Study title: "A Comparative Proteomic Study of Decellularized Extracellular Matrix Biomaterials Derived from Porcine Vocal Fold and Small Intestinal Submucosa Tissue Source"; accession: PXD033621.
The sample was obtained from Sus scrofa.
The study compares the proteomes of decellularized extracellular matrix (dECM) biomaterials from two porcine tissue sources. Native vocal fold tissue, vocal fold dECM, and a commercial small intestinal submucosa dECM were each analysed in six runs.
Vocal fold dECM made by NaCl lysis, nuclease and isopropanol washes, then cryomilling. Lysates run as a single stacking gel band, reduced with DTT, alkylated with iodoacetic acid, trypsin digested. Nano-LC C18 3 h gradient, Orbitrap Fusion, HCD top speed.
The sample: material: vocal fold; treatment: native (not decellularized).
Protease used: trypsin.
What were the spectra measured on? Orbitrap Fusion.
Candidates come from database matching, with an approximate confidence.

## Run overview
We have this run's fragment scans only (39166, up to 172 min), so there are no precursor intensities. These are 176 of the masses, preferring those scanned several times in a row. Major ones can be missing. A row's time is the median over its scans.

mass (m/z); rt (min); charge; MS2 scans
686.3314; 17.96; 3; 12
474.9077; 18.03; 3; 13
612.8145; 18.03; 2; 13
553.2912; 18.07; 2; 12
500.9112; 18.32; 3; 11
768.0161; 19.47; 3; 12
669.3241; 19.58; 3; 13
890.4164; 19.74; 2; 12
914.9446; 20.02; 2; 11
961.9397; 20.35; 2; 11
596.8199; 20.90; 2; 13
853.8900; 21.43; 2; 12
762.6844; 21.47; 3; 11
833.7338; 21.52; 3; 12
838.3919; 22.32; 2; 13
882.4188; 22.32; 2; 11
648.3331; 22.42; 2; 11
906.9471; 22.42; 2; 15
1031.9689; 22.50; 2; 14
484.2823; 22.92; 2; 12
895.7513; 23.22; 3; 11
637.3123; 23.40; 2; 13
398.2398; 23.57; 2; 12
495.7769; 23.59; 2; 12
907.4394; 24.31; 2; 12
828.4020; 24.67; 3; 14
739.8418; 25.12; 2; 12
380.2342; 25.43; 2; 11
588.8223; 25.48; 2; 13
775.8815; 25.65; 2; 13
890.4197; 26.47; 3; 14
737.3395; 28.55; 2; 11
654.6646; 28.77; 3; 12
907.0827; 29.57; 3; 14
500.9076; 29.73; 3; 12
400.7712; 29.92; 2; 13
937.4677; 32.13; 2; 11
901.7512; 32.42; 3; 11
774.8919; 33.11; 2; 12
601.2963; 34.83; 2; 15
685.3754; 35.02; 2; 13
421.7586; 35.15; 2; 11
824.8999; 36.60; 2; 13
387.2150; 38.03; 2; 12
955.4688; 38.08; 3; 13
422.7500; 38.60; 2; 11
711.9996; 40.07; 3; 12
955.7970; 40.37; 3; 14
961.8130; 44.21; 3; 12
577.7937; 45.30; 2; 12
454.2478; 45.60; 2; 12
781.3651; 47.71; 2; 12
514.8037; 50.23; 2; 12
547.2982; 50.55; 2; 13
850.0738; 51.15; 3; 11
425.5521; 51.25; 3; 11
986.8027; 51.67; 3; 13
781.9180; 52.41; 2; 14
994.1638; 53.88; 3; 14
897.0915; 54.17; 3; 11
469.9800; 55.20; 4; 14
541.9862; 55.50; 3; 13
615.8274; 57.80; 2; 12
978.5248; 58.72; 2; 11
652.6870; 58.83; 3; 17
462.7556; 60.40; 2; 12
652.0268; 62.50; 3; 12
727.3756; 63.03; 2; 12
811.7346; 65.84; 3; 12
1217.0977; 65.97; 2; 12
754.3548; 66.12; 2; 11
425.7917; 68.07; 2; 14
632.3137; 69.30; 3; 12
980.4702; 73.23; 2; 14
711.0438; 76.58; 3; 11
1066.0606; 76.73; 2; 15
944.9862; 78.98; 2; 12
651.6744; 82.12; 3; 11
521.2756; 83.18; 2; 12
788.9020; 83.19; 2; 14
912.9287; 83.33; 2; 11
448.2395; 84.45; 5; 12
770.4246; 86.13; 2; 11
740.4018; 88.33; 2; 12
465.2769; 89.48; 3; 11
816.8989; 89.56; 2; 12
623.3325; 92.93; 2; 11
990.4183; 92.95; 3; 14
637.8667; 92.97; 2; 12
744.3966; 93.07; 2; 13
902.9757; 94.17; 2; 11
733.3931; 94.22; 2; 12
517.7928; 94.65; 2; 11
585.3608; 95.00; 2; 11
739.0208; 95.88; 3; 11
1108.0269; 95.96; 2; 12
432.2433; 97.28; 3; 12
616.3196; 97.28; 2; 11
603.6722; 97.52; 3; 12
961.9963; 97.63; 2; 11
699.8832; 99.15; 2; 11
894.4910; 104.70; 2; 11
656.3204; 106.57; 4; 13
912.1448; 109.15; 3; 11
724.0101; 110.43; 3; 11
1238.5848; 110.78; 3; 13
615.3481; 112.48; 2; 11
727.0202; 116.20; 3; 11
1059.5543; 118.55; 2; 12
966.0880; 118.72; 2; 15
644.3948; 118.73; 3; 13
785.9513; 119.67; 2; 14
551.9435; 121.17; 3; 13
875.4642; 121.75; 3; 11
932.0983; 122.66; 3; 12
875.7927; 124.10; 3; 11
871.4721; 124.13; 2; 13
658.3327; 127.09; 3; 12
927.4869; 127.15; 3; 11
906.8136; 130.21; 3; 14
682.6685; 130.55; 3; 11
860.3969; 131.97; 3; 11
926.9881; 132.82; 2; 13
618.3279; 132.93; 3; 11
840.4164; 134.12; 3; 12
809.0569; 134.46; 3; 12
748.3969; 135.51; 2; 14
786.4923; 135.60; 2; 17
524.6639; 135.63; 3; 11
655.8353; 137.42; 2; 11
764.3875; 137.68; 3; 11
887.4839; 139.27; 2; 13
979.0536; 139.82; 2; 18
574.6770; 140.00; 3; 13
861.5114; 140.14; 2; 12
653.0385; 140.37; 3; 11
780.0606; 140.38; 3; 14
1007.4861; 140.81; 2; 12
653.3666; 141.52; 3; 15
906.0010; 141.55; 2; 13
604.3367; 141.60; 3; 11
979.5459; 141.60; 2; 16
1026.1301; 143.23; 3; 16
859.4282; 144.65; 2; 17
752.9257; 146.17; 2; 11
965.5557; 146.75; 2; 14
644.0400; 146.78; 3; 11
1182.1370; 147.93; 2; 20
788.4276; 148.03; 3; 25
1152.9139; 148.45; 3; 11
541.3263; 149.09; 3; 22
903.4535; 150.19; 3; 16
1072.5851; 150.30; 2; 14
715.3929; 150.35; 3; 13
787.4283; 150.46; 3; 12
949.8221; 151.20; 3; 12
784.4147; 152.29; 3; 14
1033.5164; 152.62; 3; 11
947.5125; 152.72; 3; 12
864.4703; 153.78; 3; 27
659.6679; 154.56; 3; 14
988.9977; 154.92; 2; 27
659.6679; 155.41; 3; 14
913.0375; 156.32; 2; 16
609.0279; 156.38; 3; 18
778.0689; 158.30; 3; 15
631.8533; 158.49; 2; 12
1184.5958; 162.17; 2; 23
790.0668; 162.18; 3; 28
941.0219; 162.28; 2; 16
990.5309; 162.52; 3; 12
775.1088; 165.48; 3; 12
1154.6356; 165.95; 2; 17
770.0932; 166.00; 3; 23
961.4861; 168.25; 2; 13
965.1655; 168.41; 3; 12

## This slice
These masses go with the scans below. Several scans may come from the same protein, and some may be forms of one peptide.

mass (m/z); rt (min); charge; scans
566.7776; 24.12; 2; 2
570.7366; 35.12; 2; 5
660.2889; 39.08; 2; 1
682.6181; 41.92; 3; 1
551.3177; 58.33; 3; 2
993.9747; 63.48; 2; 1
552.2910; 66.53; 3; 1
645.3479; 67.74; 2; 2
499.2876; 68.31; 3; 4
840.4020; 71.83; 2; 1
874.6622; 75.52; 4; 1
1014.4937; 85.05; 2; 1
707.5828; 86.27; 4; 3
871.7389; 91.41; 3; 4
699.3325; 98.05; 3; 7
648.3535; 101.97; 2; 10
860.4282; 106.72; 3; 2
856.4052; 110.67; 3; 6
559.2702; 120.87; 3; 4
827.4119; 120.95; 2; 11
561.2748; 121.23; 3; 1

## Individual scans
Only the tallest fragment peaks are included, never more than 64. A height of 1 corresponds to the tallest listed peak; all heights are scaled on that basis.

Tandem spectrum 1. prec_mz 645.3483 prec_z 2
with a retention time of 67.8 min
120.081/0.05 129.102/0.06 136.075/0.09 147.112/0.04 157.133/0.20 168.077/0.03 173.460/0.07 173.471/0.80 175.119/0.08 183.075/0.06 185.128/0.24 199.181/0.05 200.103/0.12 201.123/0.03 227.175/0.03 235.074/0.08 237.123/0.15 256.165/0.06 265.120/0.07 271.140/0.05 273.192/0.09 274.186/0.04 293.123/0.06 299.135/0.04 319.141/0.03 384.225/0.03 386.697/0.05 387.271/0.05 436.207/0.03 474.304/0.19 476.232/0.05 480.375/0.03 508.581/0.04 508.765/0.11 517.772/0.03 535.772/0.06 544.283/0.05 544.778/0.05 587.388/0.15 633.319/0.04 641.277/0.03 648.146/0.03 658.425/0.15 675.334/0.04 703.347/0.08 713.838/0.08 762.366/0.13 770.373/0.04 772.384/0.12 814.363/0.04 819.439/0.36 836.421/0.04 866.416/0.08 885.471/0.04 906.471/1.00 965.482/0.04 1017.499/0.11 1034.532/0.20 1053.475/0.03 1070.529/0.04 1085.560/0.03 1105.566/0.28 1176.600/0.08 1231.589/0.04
Candidate: LAAQSC[+58.0055]ALSLVR
P(correct): 0.99
Source protein: ATP-dependent RNA helicase A (DHX9, A0A8D1SV51)
Peak labels:
y(8): 906.471
y(7): 819.439
y(10): 1105.566
b(2): 185.128
y(9): 1034.532
a(2): 157.133
y(4): 474.304
y(6): 658.425
y(5): 587.388
internal-AQ: 200.103
y(9)-H2O++: 508.765
y(9)-NH3: 1017.499
y(1): 175.119
y(11): 1176.600
b(3): 256.165
y(10)-NH3++: 544.778
y(10)-H2O++: 544.283
y(3): 387.271
internal-AAQ: 271.140
y(2): 274.186
b(4): 384.225
y(9)++: 517.772
internal-LS: 201.123

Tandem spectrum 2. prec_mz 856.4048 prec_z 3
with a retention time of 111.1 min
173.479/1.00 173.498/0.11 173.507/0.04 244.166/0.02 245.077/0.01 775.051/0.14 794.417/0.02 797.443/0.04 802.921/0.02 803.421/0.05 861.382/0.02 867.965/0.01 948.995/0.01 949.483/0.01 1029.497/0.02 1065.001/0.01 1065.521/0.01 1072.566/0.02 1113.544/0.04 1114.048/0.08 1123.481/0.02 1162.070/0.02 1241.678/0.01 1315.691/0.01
Candidate: EDPPAC[+58.0055]YATVFDKFQPLVDEPK
P(correct): 0.90
Source protein: Albumin (ALB, P08835)
Peak labels:
y(20)+++: 775.051
y(19)++ 13C: 1114.048
y(7): 797.443
y(19)++: 1113.544
y(20)++: 1162.070
y(2): 244.166
y(17)++: 1029.497
y(9): 1072.566
b(2): 245.077
y(16)++: 948.995
y(11): 1315.691

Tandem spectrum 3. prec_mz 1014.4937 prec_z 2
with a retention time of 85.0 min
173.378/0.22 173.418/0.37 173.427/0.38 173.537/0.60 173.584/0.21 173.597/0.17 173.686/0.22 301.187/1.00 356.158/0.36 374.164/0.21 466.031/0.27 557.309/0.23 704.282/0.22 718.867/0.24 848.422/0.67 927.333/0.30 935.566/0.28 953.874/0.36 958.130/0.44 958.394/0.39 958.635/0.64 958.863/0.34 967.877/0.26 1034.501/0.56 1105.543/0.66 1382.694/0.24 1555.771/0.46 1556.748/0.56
Candidate: ASQSISSYLGWYQQQPGK
P(correct): 0.90
Source protein: a variant or close relative of Ig-like domain-containing protein (A0A8D1WUM5)
Peak labels:
y(3): 301.187
y(7): 848.422
y(8): 1034.501
b(4)-H2O: 356.158
y(5): 557.309
b(4): 374.164

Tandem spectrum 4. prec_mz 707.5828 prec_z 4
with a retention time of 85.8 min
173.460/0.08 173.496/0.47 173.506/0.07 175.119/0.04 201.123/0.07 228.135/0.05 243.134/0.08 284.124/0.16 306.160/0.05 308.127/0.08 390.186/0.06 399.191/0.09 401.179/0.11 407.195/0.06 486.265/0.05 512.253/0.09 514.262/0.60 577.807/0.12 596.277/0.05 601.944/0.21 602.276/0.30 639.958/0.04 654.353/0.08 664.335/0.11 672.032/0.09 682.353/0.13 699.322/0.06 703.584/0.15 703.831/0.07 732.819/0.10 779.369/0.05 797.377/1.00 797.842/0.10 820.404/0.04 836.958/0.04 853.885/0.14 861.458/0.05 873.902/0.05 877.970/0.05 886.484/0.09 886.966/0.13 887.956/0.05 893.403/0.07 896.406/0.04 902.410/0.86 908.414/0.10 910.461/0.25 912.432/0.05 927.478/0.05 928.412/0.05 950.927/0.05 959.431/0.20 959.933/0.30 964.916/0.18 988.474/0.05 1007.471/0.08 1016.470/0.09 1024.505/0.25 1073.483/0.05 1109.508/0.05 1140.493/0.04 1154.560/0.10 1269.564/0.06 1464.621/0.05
Candidate: none found

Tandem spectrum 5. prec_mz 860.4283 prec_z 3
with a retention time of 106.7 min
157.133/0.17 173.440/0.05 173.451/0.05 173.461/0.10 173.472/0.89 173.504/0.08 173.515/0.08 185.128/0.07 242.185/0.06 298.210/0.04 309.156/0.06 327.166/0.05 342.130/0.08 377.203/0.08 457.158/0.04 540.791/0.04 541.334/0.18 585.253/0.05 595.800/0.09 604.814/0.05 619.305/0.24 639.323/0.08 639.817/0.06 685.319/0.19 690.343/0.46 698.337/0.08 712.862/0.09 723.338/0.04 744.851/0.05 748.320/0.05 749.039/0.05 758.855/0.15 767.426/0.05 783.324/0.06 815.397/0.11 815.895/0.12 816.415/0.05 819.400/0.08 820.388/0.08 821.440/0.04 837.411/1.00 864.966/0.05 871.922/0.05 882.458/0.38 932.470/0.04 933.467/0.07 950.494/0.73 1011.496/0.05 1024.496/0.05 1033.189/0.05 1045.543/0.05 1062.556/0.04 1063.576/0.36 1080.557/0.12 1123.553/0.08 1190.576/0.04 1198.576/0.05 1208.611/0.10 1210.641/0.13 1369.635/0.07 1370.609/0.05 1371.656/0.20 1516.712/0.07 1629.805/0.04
Candidate: AILKDPEDPTQC[+58.0055]FLLFANQTEK
P(correct): 0.99
Source protein: cytochrome-b5 reductase (A0A8D0WV32)
Peak labels:
y(7): 837.411
y(8): 950.494
y(6): 690.343
b(8): 882.458
y(9): 1063.576
y(5): 619.305
y(11): 1371.656
b(12)++: 685.319
b(5): 541.334
a(2): 157.133
b(13)++: 758.855
y(10): 1210.641
b(14)++ 13C: 815.895
b(10): 1080.557
b(14)++: 815.397
b(11): 1208.611
b(11)-H2O++: 595.800
y(7)-NH3: 820.388
internal-DPE: 342.130
y(3): 377.203
y(7)-H2O: 819.400
b(2): 185.128
b(13): 1516.712
y(8)-NH3: 933.467
b(12): 1369.635
internal-PTQ-H2O: 309.156
internal-LK: 242.185
internal-PTQ: 327.166
b(7): 767.426
b(15)++: 871.922
b(11)++: 604.814
internal-DPED: 457.158
b(10)++: 540.791
b(10)-H2O: 1062.556
b(14): 1629.805
y(8)-H2O: 932.470
b(3): 298.210

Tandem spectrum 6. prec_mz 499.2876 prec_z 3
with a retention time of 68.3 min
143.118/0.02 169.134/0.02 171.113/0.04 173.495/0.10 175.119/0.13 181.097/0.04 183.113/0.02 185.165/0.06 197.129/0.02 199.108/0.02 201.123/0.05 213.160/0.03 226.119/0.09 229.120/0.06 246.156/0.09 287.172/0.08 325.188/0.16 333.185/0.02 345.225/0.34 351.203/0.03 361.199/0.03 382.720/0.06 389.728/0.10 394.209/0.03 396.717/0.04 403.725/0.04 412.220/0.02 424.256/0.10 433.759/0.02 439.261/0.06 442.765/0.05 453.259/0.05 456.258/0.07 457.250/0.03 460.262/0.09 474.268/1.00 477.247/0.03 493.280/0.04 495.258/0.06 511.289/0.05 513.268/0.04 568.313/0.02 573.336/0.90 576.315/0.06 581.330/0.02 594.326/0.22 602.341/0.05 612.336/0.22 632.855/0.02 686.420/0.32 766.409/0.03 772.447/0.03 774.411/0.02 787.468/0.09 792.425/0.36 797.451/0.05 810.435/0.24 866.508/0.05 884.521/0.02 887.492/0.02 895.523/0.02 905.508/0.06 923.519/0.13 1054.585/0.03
Candidate: VPQVSTPTLVEVAR
P(correct): 0.95
Source protein: Albumin (ALB, P08835)
Peak labels:
y(4): 474.268
y(5): 573.336
b(8)-H2O: 792.425
y(3): 345.225
y(6): 686.420
b(8): 810.435
b(6): 612.336
b(6)-H2O: 594.326
b(3): 325.188
y(1): 175.119
b(9): 923.519
b(4): 424.256
y(2): 246.156
y(7): 787.468
internal-PQ: 226.119
y(5)++: 287.172
y(4)-H2O: 456.258
b(9)-H2O: 905.508
internal-LV-CO: 185.165
internal-VE: 229.120
internal-VE-CO: 201.123
y(8)-H2O: 866.508
y(8)++: 442.765
b(5): 511.289
internal-PQVST: 513.268
internal-TP-H2O: 181.097
internal-VA: 171.113
internal-LV: 213.160
y(10)-H2O: 1054.585
a(9): 895.523
internal-TP: 199.108
internal-PQVS: 412.220
b(2): 197.129
internal-VA-CO: 143.118
y(8)-H2O++: 433.759
y(8): 884.521
a(2): 169.134

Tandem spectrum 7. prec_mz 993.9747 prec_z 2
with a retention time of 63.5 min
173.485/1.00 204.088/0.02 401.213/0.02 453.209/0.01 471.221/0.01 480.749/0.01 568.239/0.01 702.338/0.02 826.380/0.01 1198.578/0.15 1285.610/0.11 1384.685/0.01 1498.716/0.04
Candidate: SGGSTVNVSPPLETC[+58.0055]VPER
P(correct): 0.90
Source protein: Prothrombin (F2, Q19AZ8)
Peak labels:
y(10): 1198.578
y(11): 1285.610
y(13): 1498.716
y(3): 401.213
b(8): 702.338
b(6)-H2O: 471.221
y(12): 1384.685

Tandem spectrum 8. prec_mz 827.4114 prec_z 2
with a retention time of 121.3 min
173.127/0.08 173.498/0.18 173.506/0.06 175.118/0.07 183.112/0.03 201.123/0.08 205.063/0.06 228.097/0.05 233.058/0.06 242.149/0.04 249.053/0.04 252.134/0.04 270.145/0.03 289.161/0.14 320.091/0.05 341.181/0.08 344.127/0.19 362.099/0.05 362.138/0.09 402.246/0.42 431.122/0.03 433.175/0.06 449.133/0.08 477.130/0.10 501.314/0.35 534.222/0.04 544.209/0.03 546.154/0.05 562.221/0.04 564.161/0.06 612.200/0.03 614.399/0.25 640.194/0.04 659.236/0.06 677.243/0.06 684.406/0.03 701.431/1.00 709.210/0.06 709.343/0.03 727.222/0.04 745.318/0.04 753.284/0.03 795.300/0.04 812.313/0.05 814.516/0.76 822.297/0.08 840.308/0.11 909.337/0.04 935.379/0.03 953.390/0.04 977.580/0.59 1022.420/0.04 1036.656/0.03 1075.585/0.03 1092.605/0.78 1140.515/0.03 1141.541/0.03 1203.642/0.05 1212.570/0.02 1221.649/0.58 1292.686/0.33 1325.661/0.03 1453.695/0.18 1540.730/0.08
Candidate: LSC[+58.0055]AEDYLSLVLNR
P(correct): 0.99
Source protein: Albumin (ALB, P08835)
Peak labels:
y(6): 701.431
y(9): 1092.605
y(7): 814.516
y(8): 977.580
y(10): 1221.649
y(3): 402.246
y(4): 501.314
y(11): 1292.686
y(5): 614.399
b(3)-H2O: 344.127
y(12): 1453.695
y(2): 289.161
b(7): 840.308
internal-C[+58.0055]AED: 477.130
b(3): 362.138
y(13): 1540.730
b(7)-H2O: 822.297
a(2): 173.127
internal-SC[+58.0055]AE: 449.133
b(2): 201.123
y(1): 175.118
internal-C[+58.0055]A: 233.058
b(6): 677.243
b(4): 433.175
b(6)-H2O: 659.236
internal-C[+58.0055]A-CO: 205.063
y(10)-H2O: 1203.642
internal-C[+58.0055]AE: 362.099
internal-SC[+58.0055]A: 320.091
a(7): 812.313
b(8): 953.390
b(5): 562.221
internal-SC[+58.0055]: 249.053
b(9)-H2O: 1022.420
a(5): 534.222
b(2)-H2O: 183.112
b(8)-H2O: 935.379
y(9)-NH3: 1075.585
b(5)-H2O: 544.209
y(6)-NH3: 684.406

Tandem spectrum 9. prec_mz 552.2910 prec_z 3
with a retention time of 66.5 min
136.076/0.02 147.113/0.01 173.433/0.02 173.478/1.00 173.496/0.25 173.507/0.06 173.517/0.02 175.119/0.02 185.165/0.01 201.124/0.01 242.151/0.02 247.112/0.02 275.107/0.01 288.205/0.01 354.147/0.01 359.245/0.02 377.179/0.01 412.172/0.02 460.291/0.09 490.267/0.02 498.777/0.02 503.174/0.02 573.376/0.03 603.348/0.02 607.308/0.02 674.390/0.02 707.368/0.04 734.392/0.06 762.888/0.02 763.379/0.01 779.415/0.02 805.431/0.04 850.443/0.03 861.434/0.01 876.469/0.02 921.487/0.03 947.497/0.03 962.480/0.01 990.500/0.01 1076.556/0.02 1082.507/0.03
Candidate: LQISHEAAAC[+58.0055]ITALR
P(correct): 0.99
Source protein: ATP-dependent RNA helicase A (DHX9, A0A8D1SV51)
Peak labels:
y(4): 460.291
y(6): 734.392
y(13)++: 707.368
y(7): 805.431
y(5): 573.376
b(9): 921.487
b(10): 1082.507
b(8): 850.443
y(9): 947.497
y(8): 876.469
b(7): 779.415
y(14)-NH3++: 762.888
y(1): 175.119
y(11)++: 607.308
b(2): 242.151
y(3): 359.245
y(10): 1076.556
y(2): 288.205

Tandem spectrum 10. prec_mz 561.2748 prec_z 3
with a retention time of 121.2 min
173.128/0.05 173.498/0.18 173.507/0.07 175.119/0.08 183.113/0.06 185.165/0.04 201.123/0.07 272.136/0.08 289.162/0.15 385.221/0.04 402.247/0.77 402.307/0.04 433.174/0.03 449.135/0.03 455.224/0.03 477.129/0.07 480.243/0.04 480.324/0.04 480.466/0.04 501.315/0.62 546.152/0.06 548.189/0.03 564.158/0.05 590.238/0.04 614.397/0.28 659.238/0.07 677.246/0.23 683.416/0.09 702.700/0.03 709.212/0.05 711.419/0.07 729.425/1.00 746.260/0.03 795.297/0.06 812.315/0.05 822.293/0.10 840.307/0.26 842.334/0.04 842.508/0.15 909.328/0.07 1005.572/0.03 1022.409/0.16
Against scan 8, the neutral mass is about 27.99 Da heavier. Shared peaks include that scan's b(4), b(6), b(7), y(1), y(2), y(3), y(4) and y(5). Shifted by that mass: that scan's y(6) to 729.425, y(7) to 842.508, y(8) to 1005.572.
Candidate: LSC[+58.0055]AEDYLS[+27.9949]LVLNR
P(correct): 0.90
Source protein: Albumin (ALB, P08835)
Peak labels:
y(6): 729.425
y(3): 402.247
y(4): 501.315
y(5): 614.397
b(7): 840.307
b(6): 677.246
y(2): 289.162
y(7): 842.508
b(7)-H2O: 822.293
y(1): 175.119
y(2)-NH3: 272.136
y(6)-H2O: 711.419
b(2): 201.123
internal-C[+58.0055]AED: 477.129
b(6)-H2O: 659.238
b(2)-H2O: 183.113
a(2): 173.128
a(7): 812.315
y(3)-NH3: 385.221
y(8): 1005.572
internal-SC[+58.0055]AE: 449.135
b(4): 433.174

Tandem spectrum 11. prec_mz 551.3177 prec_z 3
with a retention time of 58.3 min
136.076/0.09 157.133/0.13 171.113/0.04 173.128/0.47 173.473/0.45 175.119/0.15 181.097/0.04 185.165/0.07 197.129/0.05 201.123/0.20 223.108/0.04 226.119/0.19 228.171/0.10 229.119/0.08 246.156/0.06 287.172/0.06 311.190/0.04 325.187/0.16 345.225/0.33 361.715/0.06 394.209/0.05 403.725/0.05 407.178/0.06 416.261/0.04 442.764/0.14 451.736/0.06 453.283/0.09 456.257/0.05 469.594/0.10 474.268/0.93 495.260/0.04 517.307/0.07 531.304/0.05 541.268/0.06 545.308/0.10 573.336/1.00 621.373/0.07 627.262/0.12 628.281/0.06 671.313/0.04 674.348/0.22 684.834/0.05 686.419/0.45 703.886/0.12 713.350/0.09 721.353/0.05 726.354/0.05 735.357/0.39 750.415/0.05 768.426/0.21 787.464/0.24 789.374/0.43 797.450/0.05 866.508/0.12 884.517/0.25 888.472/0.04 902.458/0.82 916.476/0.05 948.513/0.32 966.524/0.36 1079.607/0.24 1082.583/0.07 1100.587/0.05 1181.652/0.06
Candidate: KVPQVST[+27.9949]PTLVEVAR
P(correct): 0.45
Alternative assignments: KVPQVS[+27.9949]TPTLVEVAR 0.40
Source protein: Albumin (ALB, P08835)
Peak labels, assuming the first:
y(5): 573.336
y(4): 474.268
y(6): 686.419
b(9): 966.524
y(3): 345.225
b(9)-H2O: 948.513
y(8): 884.517
y(7): 787.464
b(10): 1079.607
b(7): 768.426
internal-VE-CO: 201.123
internal-PQ: 226.119
internal-VPQ: 325.187
y(1): 175.119
y(8)++: 442.764
y(8)-H2O: 866.508
b(2): 228.171
b(4): 453.283
internal-VE: 229.119
y(10)-H2O: 1082.583
b(6)-H2O: 621.373
y(2): 246.156
y(5)++: 287.172
y(11)-H2O: 1181.652
b(7)-H2O: 750.415
y(4)-H2O: 456.257
y(10): 1100.587
b(10)-H2O++: 531.304
internal-VP: 197.129
b(6)-H2O++: 311.190
internal-VA: 171.113

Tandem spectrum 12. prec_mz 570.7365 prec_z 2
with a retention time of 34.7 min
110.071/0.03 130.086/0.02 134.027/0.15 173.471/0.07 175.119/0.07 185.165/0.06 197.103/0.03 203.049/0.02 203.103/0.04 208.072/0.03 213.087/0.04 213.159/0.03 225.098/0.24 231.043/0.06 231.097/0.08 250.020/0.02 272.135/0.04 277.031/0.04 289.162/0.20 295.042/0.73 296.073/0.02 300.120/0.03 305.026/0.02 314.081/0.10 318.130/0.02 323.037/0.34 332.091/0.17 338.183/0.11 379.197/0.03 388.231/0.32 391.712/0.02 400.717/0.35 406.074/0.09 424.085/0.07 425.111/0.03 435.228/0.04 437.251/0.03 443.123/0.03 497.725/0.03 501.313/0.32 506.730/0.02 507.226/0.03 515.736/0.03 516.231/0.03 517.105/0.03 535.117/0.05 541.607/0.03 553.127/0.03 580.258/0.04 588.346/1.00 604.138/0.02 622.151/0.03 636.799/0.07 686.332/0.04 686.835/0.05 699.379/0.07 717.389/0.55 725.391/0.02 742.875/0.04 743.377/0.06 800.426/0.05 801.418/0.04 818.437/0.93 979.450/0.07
Candidate: C[+58.0055]C[+58.0055]TESLVNR
P(correct): 0.99
Source protein: Albumin (ALB, P08835)
Peak labels:
y(5): 588.346
y(7): 818.437
a(2): 295.042
y(6): 717.389
y(7)-H2O++: 400.717
b(2): 323.037
y(4): 501.313
y(3): 388.231
y(2): 289.162
a(1): 134.027
b(3)-H2O: 406.074
internal-TE: 231.097
y(8): 979.450
y(6)-H2O: 699.379
y(1): 175.119
b(3): 424.085
internal-LV-CO: 185.165
y(7)-H2O: 800.426
b(4)-H2O: 535.117
internal-TE-CO: 203.103
y(2)-NH3: 272.135
internal-TE-H2O: 213.087
internal-LV: 213.159
b(5)-H2O: 622.151
internal-TES-H2O: 300.120
b(4): 553.127
internal-TES: 318.130
b(2)-H2O: 305.026

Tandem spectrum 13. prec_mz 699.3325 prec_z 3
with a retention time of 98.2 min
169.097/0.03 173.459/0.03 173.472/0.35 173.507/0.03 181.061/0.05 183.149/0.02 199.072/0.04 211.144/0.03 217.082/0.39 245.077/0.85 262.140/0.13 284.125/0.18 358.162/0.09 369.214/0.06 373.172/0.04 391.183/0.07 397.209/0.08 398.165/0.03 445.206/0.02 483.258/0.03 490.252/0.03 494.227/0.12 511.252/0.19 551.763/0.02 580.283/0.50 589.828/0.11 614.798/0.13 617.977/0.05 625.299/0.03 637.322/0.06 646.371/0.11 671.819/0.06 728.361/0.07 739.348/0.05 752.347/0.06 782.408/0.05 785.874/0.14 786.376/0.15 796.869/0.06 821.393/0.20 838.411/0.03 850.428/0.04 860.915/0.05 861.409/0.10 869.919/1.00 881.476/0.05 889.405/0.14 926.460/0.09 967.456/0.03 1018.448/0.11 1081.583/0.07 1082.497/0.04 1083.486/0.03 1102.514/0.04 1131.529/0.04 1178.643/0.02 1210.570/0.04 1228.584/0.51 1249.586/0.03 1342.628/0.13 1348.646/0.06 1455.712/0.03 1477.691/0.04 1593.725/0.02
Candidate: DELPADLNPLEHDFVEDK
P(correct): 0.99
Source protein: Albumin (ALB, P08835)
Peak labels:
y(15)++: 869.919
b(2): 245.077
y(10): 1228.584
y(15)+++: 580.283
a(2): 217.082
y(14)++: 821.393
internal-PADLN: 511.252
internal-PAD: 284.125
y(13)++ 13C: 786.376
y(13)++: 785.874
y(7): 889.405
y(2): 262.140
y(10)++: 614.798
y(11): 1342.628
y(8): 1018.448
y(15)-NH3++: 861.409
b(3): 358.162
y(16)++: 926.460
internal-LPAD: 397.209
y(12)++: 728.361
y(3): 391.183
y(5): 637.322
y(11)++: 671.819
y(6): 752.347
y(15)-H2O++: 860.915
y(16)+++: 617.977
y(9): 1131.529
y(3)-H2O: 373.172
y(10)-H2O: 1210.570
y(4): 490.252
internal-PA: 169.097
y(12): 1455.712
internal-LP: 211.144
y(7)++: 445.206
internal-LP-CO: 183.149

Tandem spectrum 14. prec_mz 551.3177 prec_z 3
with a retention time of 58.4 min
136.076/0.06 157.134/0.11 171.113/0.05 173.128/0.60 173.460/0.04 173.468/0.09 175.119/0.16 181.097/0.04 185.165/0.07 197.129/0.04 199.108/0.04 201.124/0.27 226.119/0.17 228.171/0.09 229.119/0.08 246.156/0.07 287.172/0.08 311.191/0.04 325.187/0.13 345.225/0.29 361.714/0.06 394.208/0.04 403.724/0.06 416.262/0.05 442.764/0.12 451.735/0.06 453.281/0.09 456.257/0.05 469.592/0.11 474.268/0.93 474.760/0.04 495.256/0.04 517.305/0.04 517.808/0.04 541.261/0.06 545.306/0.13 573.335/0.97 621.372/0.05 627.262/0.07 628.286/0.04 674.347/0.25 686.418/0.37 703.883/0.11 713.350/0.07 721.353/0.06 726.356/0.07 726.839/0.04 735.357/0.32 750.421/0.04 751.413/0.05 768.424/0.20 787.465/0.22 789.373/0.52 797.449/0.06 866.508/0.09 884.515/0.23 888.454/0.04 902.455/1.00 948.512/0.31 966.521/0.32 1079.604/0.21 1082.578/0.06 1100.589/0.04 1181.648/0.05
Compared with scan 6, the neutral mass is about 156.09 Da heavier. The peaks in common include scan 6's y(3), y(4), y(5), y(5)++, y(6), y(7), y(8) and y(8)++. Moved by the same mass: scan 6's b(6) to 768.424 (b(7) here), b(8) to 966.521 (b(9) here), b(9) to 1079.604 (b(10) here).
Candidate: KVPQVST[+27.9949]PTLVEVAR
P(correct): 0.50
Alternative assignments: KVPQVS[+27.9949]TPTLVEVAR 0.35
Source protein: Albumin (ALB, P08835)
Peak labels, assuming the first:
y(5): 573.335
y(4): 474.268
y(6): 686.418
b(9): 966.521
b(9)-H2O: 948.512
y(3): 345.225
internal-VE-CO: 201.124
y(8): 884.515
y(7): 787.465
b(10): 1079.604
b(7): 768.424
internal-PQ: 226.119
y(1): 175.119
internal-VPQ: 325.187
y(8)++: 442.764
y(13)-H2O++: 703.883
y(8)-H2O: 866.508
b(4): 453.281
b(2): 228.171
internal-VE: 229.119
y(5)++: 287.172
y(2): 246.156
y(10)-H2O: 1082.578
internal-PQVST[+27.9949]: 541.261
y(4)-H2O: 456.257
y(11)-H2O: 1181.648
b(6)-H2O: 621.372
internal-VA: 171.113
b(6)-H2O++: 311.191
internal-PT-H2O: 181.097
y(10): 1100.589
b(7)-H2O: 750.421
internal-PT: 199.108
internal-VP: 197.129
b(9)-H2O++: 474.760

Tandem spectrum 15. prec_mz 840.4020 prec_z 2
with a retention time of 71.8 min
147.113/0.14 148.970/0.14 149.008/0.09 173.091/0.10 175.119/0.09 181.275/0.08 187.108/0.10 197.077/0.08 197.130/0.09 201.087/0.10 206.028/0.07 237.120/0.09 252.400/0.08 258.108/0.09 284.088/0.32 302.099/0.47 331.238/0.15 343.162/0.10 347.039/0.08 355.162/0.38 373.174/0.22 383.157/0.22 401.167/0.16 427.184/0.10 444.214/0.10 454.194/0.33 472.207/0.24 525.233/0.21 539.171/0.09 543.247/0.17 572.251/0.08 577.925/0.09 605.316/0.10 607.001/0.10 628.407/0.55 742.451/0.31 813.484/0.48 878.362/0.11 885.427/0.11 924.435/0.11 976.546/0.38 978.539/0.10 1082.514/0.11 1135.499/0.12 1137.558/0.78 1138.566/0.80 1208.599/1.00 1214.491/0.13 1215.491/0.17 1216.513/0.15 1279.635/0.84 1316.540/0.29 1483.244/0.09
Candidate: EGDVAAC[+58.0055]YANPSLALK
P(correct): 0.99
Source protein: UDP-glucose 4-epimerase (GALE, A0A4X1VTU2)
Peak labels:
y(11): 1208.599
y(12): 1279.635
y(10) 13C: 1138.566
y(10): 1137.558
y(6): 628.407
y(8): 813.484
b(3): 302.099
y(9): 976.546
b(5)-H2O: 454.194
b(3)-H2O: 284.088
y(7): 742.451
b(5): 472.207
b(4)-H2O: 383.157
a(4): 373.174
b(6)-H2O: 525.233
b(6): 543.247
b(4): 401.167
y(3): 331.238
y(1): 147.113
internal-GDVA: 343.162

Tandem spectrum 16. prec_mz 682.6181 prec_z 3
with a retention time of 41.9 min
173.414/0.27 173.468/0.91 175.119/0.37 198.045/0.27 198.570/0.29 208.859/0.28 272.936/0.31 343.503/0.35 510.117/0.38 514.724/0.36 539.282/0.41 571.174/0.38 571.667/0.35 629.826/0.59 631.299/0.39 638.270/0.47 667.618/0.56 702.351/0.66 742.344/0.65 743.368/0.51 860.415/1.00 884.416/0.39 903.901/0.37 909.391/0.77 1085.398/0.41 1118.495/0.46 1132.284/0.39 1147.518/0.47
Candidate: NDEEC[+58.0055]HLDATGTYTQYK
P(correct): 0.90
Source protein: Integrin beta (ITGB4, A0A8D0UQH9)
Peak labels:
y(7): 860.415
y(5): 702.351
y(10): 1147.518
b(9): 1085.398
y(4): 539.282

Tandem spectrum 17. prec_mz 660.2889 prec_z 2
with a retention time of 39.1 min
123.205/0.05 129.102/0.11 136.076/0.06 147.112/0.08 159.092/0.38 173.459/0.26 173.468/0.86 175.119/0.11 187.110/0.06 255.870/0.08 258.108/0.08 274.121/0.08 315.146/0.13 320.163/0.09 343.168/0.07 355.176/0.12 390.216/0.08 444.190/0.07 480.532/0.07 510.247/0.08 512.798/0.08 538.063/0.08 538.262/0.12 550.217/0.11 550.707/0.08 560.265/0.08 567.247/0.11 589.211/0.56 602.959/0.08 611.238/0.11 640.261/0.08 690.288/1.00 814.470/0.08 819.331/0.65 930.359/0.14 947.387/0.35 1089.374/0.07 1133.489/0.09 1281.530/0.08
Candidate: VSWQEPQC[+58.0055]ER
P(correct): 0.99
Source protein: Integrin beta (ITGB4, A0A8D0UQH9)
Peak labels:
y(5): 690.288
y(6): 819.331
imm(W): 159.092
y(7): 947.387
y(7)-NH3: 930.359
internal-WQ: 315.146
b(3)-H2O: 355.176
y(1): 175.119
y(8)++: 567.247
y(8): 1133.489
internal-SW: 274.121
internal-QE: 258.108
internal-WQE: 444.190
b(2): 187.110

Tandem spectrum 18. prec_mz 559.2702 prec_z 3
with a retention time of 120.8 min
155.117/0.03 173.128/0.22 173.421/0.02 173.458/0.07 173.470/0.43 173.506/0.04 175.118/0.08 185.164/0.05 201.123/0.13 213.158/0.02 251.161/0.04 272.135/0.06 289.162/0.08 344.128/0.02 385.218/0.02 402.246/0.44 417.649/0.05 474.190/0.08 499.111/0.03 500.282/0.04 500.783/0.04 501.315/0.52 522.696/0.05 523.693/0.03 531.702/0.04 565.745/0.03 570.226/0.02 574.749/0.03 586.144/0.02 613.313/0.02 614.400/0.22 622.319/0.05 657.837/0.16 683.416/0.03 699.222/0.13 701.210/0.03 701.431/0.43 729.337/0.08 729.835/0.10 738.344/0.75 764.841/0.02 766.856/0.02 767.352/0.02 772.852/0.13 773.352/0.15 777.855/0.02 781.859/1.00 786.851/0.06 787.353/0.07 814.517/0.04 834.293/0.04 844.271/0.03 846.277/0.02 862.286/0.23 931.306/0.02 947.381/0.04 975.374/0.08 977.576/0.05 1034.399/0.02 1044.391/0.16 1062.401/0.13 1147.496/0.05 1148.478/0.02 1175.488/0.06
Compared with scan 8, the neutral mass is about 21.98 Da heavier. Shared peaks include scan 8's y(1), y(2), y(3), y(4), y(5), y(6), y(7) and y(8). Shifted by that mass: scan 8's b(6) to 699.222, b(7) to 862.286, b(8) to 975.374.
Candidate: LSC[+58.0055]AEDYLSLVLNR, carrying a sodium ion in place of a proton (+21.982 Da) at an undetermined site
P(correct): 0.90
Source protein: Albumin (ALB, P08835)
Peak labels:
y(13)++: 781.859
y(12)++: 738.344
y(4): 501.315
y(3): 402.246
y(6): 701.431
b(7): 862.286
y(5): 614.400
a(2): 173.128
y(11)++: 657.837
b(9)-H2O: 1044.391
y(13)-NH3++: 773.352
b(6): 699.222
b(9): 1062.401
y(13)-H2O++: 772.852
b(2): 201.123
y(12)-NH3++: 729.835
y(2): 289.162
b(8): 975.374
y(12)-H2O++: 729.337
y(1): 175.118
b(10): 1175.488
y(2)-NH3: 272.135
y(8): 977.576
a(10): 1147.496
internal-LV-CO: 185.164
y(10)++: 622.319
a(7): 834.293
a(8): 947.381
y(4)++: 251.161
y(7): 814.517
internal-C[+58.0055]AE[+21.9819]D: 499.111
y(6)-H2O: 683.416
y(3)-NH3: 385.218
y(10)-H2O++: 613.313
b(3)-H2O: 344.128
internal-LV: 213.158

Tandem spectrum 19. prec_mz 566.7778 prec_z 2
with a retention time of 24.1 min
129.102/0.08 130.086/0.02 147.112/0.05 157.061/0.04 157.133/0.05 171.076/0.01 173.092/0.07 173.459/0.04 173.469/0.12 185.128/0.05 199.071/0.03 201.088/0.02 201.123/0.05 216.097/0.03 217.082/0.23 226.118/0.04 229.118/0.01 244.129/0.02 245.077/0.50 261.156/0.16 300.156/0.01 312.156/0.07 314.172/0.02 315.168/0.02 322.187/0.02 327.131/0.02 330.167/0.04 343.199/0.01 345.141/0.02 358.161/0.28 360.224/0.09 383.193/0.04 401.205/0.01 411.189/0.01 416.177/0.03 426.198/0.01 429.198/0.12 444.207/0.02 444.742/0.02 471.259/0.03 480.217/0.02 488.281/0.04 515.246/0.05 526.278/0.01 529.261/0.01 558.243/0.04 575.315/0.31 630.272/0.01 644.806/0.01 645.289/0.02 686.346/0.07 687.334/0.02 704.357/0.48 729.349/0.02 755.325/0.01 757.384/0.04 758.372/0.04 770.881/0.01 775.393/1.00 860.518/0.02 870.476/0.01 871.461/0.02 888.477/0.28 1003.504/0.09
Candidate: TAN[+0.9840]LNEEVNK
P(correct): 0.85
Source protein: C-1-tetrahydrofolate synthase, cytoplasmic (MTHFD1, A0A8D0SJK3)
Peak labels:
y(2): 261.156
y(3): 360.224
y(1)-H2O: 129.102
b(2): 173.092
b(5): 515.246
y(1): 147.112
b(4)-H2O: 383.193
y(4)-H2O: 471.259
y(2)-NH3: 244.129
y(1)-NH3: 130.086
y(3)-NH3: 343.199
b(7)-H2O: 755.325
b(4): 401.205

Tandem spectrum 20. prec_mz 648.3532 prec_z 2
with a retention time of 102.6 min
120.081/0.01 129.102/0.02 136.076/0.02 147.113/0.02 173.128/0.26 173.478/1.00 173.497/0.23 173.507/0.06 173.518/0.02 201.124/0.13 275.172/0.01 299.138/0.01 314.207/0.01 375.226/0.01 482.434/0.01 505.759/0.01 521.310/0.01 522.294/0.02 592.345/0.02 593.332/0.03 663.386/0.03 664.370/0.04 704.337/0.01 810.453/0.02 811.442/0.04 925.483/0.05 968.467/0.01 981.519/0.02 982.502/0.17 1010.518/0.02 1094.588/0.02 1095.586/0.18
Candidate: TVLGN[+0.9840]FAAFVQK
P(correct): 0.60
Alternative assignments: TVLGNFAAFVQ[+0.9840]K 0.25
Source protein: Albumin (ALB, P08835)
Peak labels, assuming the first:
a(2): 173.128
y(10): 1095.586
y(9): 982.502
b(2): 201.124
y(8): 925.483
y(6): 663.386
y(7): 810.453
y(5): 592.345
y(1)-H2O: 129.102
y(1): 147.113
b(3): 314.207
imm(F): 120.081
y(2): 275.172
y(4): 521.310

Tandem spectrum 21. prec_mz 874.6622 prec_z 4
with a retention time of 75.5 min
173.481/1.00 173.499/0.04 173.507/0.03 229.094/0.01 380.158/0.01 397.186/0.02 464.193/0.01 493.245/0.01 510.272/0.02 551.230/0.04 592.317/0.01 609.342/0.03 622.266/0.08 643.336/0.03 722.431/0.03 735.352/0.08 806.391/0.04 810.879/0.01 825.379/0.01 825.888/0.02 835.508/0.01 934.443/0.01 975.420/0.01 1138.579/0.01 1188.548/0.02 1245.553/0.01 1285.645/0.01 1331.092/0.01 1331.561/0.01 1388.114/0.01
Candidate: NNPAIVIIGNNGQIQYDHQN[+0.9840]DGANQALASC[+58.0055]QR
P(correct): 0.35
Alternative assignments: NNPAIVIIGNNGQIQYDHQNDGAN[+0.9840]QALASC[+58.0055]QR 0.30; NNPAIVIIGNN[+0.9840]GQIQYDHQNDGANQALASC[+58.0055]QR 0.15
Source protein: Lectin, mannose binding 1 (LMAN1, F1SMS8), if the peptide is right
Peak labels, assuming the first:
y(5): 622.266
y(6): 735.352
y(7): 806.391
y(4): 551.230
b(6): 609.342
b(7): 722.431
b(5): 510.272
b(4): 397.186
y(3): 464.193
b(5)-NH3: 493.245
y(8): 934.443
b(6)-NH3: 592.317
b(8): 835.508
y(24)++: 1331.092
y(22)++: 1245.553
b(4)-NH3: 380.158
b(2): 229.094
y(17)++: 975.420

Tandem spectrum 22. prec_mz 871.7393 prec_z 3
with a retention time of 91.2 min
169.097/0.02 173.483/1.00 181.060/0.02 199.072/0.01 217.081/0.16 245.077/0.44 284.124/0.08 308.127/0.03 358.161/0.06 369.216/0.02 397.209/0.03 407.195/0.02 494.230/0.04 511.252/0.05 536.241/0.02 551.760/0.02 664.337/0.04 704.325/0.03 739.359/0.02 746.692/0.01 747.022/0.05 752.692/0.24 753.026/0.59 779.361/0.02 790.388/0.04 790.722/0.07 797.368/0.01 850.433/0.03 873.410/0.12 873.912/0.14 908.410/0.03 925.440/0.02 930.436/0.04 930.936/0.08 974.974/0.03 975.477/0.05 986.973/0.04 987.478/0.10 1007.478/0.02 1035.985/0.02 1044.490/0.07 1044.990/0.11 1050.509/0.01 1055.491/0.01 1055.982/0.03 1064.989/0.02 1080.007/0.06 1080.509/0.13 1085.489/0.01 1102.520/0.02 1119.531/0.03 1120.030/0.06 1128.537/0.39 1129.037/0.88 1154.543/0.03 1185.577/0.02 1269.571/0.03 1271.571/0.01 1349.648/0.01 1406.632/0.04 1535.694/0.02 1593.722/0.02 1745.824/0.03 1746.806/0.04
Against scan 13, this peptide measures about 517.22 Da heavier. The peaks in common include scan 13's b(2) and b(3). Shifted by that mass: that scan's y(2) to 779.361 (y(6) here), y(3) to 908.410 (y(7) here), y(4) to 1007.478 (y(8) here), y(5) to 1154.543 (y(9) here), y(6) to 1269.571 (y(10) here).
Candidate: DELPADLNPLEHDFVEDKEVC[+58.0055]K
P(correct): 0.99
Source protein: Albumin (ALB, P08835)
Peak labels:
y(19)++ 13C: 1129.037
y(19)+++ 13C: 753.026
b(2): 245.077
y(19)++: 1128.537
y(19)+++: 752.692
a(2): 217.081
y(14)++ 13C: 873.912
y(18)++ 13C: 1080.509
y(14)++: 873.410
y(17)++ 13C: 1044.990
y(16)++ 13C: 987.478
y(15)++ 13C: 930.936
internal-PAD: 284.124
y(17)++: 1044.490
y(20)+++ 13C: 790.722
y(19)-NH3++: 1120.030
y(18)++: 1080.007
b(3): 358.161
internal-PADLN: 511.252
y(16)++: 986.973
y(5): 664.337
y(11): 1406.632
y(20)+++: 790.388
y(15)++: 930.436
y(2): 308.127
y(9): 1154.543
y(10): 1269.571
y(7): 908.410
internal-LPAD: 397.209
y(19)-H2O++: 1119.531
y(14): 1745.824
y(4): 536.241
y(3): 407.195
y(8): 1007.478
y(6): 779.361
y(12): 1535.694
y(17)-NH3++: 1035.985

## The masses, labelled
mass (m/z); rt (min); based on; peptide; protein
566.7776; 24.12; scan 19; TAN[+0.9840]LNEEVNK; MTHFD1
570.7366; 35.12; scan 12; C[+58.0055]C[+58.0055]TESLVNR; ALB
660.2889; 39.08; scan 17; VSWQEPQC[+58.0055]ER; ITGB4
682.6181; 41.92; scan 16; NDEEC[+58.0055]HLDATGTYTQYK; ITGB4
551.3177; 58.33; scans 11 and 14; KVPQVST[+27.9949]PTLVEVAR (site uncertain); ALB
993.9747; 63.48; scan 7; SGGSTVNVSPPLETC[+58.0055]VPER; F2
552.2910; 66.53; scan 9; LQISHEAAAC[+58.0055]ITALR; DHX9
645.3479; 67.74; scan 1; LAAQSC[+58.0055]ALSLVR; DHX9
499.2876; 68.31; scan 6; VPQVSTPTLVEVAR; ALB
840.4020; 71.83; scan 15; EGDVAAC[+58.0055]YANPSLALK; GALE
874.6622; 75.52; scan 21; NNPAIVIIGNNGQIQYDHQN[+0.9840]DGANQALASC[+58.0055]QR (only a guess); LMAN1, if the peptide is right
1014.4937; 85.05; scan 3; ASQSISSYLGWYQQQPGK; a variant or close relative of Ig-like domain-containing protein (A0A8D1WUM5)
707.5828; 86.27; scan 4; unlabelled; -
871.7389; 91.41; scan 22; DELPADLNPLEHDFVEDKEVC[+58.0055]K; ALB
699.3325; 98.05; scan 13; DELPADLNPLEHDFVEDK; ALB
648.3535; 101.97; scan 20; TVLGN[+0.9840]FAAFVQK (site uncertain); ALB
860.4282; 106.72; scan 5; AILKDPEDPTQC[+58.0055]FLLFANQTEK; cytochrome-b5 reductase (A0A8D0WV32)
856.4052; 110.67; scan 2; EDPPAC[+58.0055]YATVFDKFQPLVDEPK; ALB
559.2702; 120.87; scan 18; LSC[+58.0055]AEDYLSLVLNR, carrying a sodium ion in place of a proton (+21.982 Da) at an undetermined site; ALB
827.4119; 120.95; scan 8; LSC[+58.0055]AEDYLSLVLNR; ALB
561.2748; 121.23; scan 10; LSC[+58.0055]AEDYLS[+27.9949]LVLNR; ALB

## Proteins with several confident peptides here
- Scans 1 and 9: 2 peptides of ATP-dependent RNA helicase A (DHX9, A0A8D1SV51). These scans cover residues 233-244 and 1086-1100 of its 1408 residues.
- Scans 2, 6, 8, 10, 11, 12, 13, 14, 18, 20 and 22: 8 peptides of Albumin (ALB, P08835). These scans cover residues 319-340, 387-408, 437-451, 469-482, 499-507 and 569-580 of its 607 residues.
- Scans 16 and 17: 2 peptides of Integrin beta (ITGB4, A0A8D0UQH9). These scans cover residues 284-300 and 1592-1601 of its 1868 residues.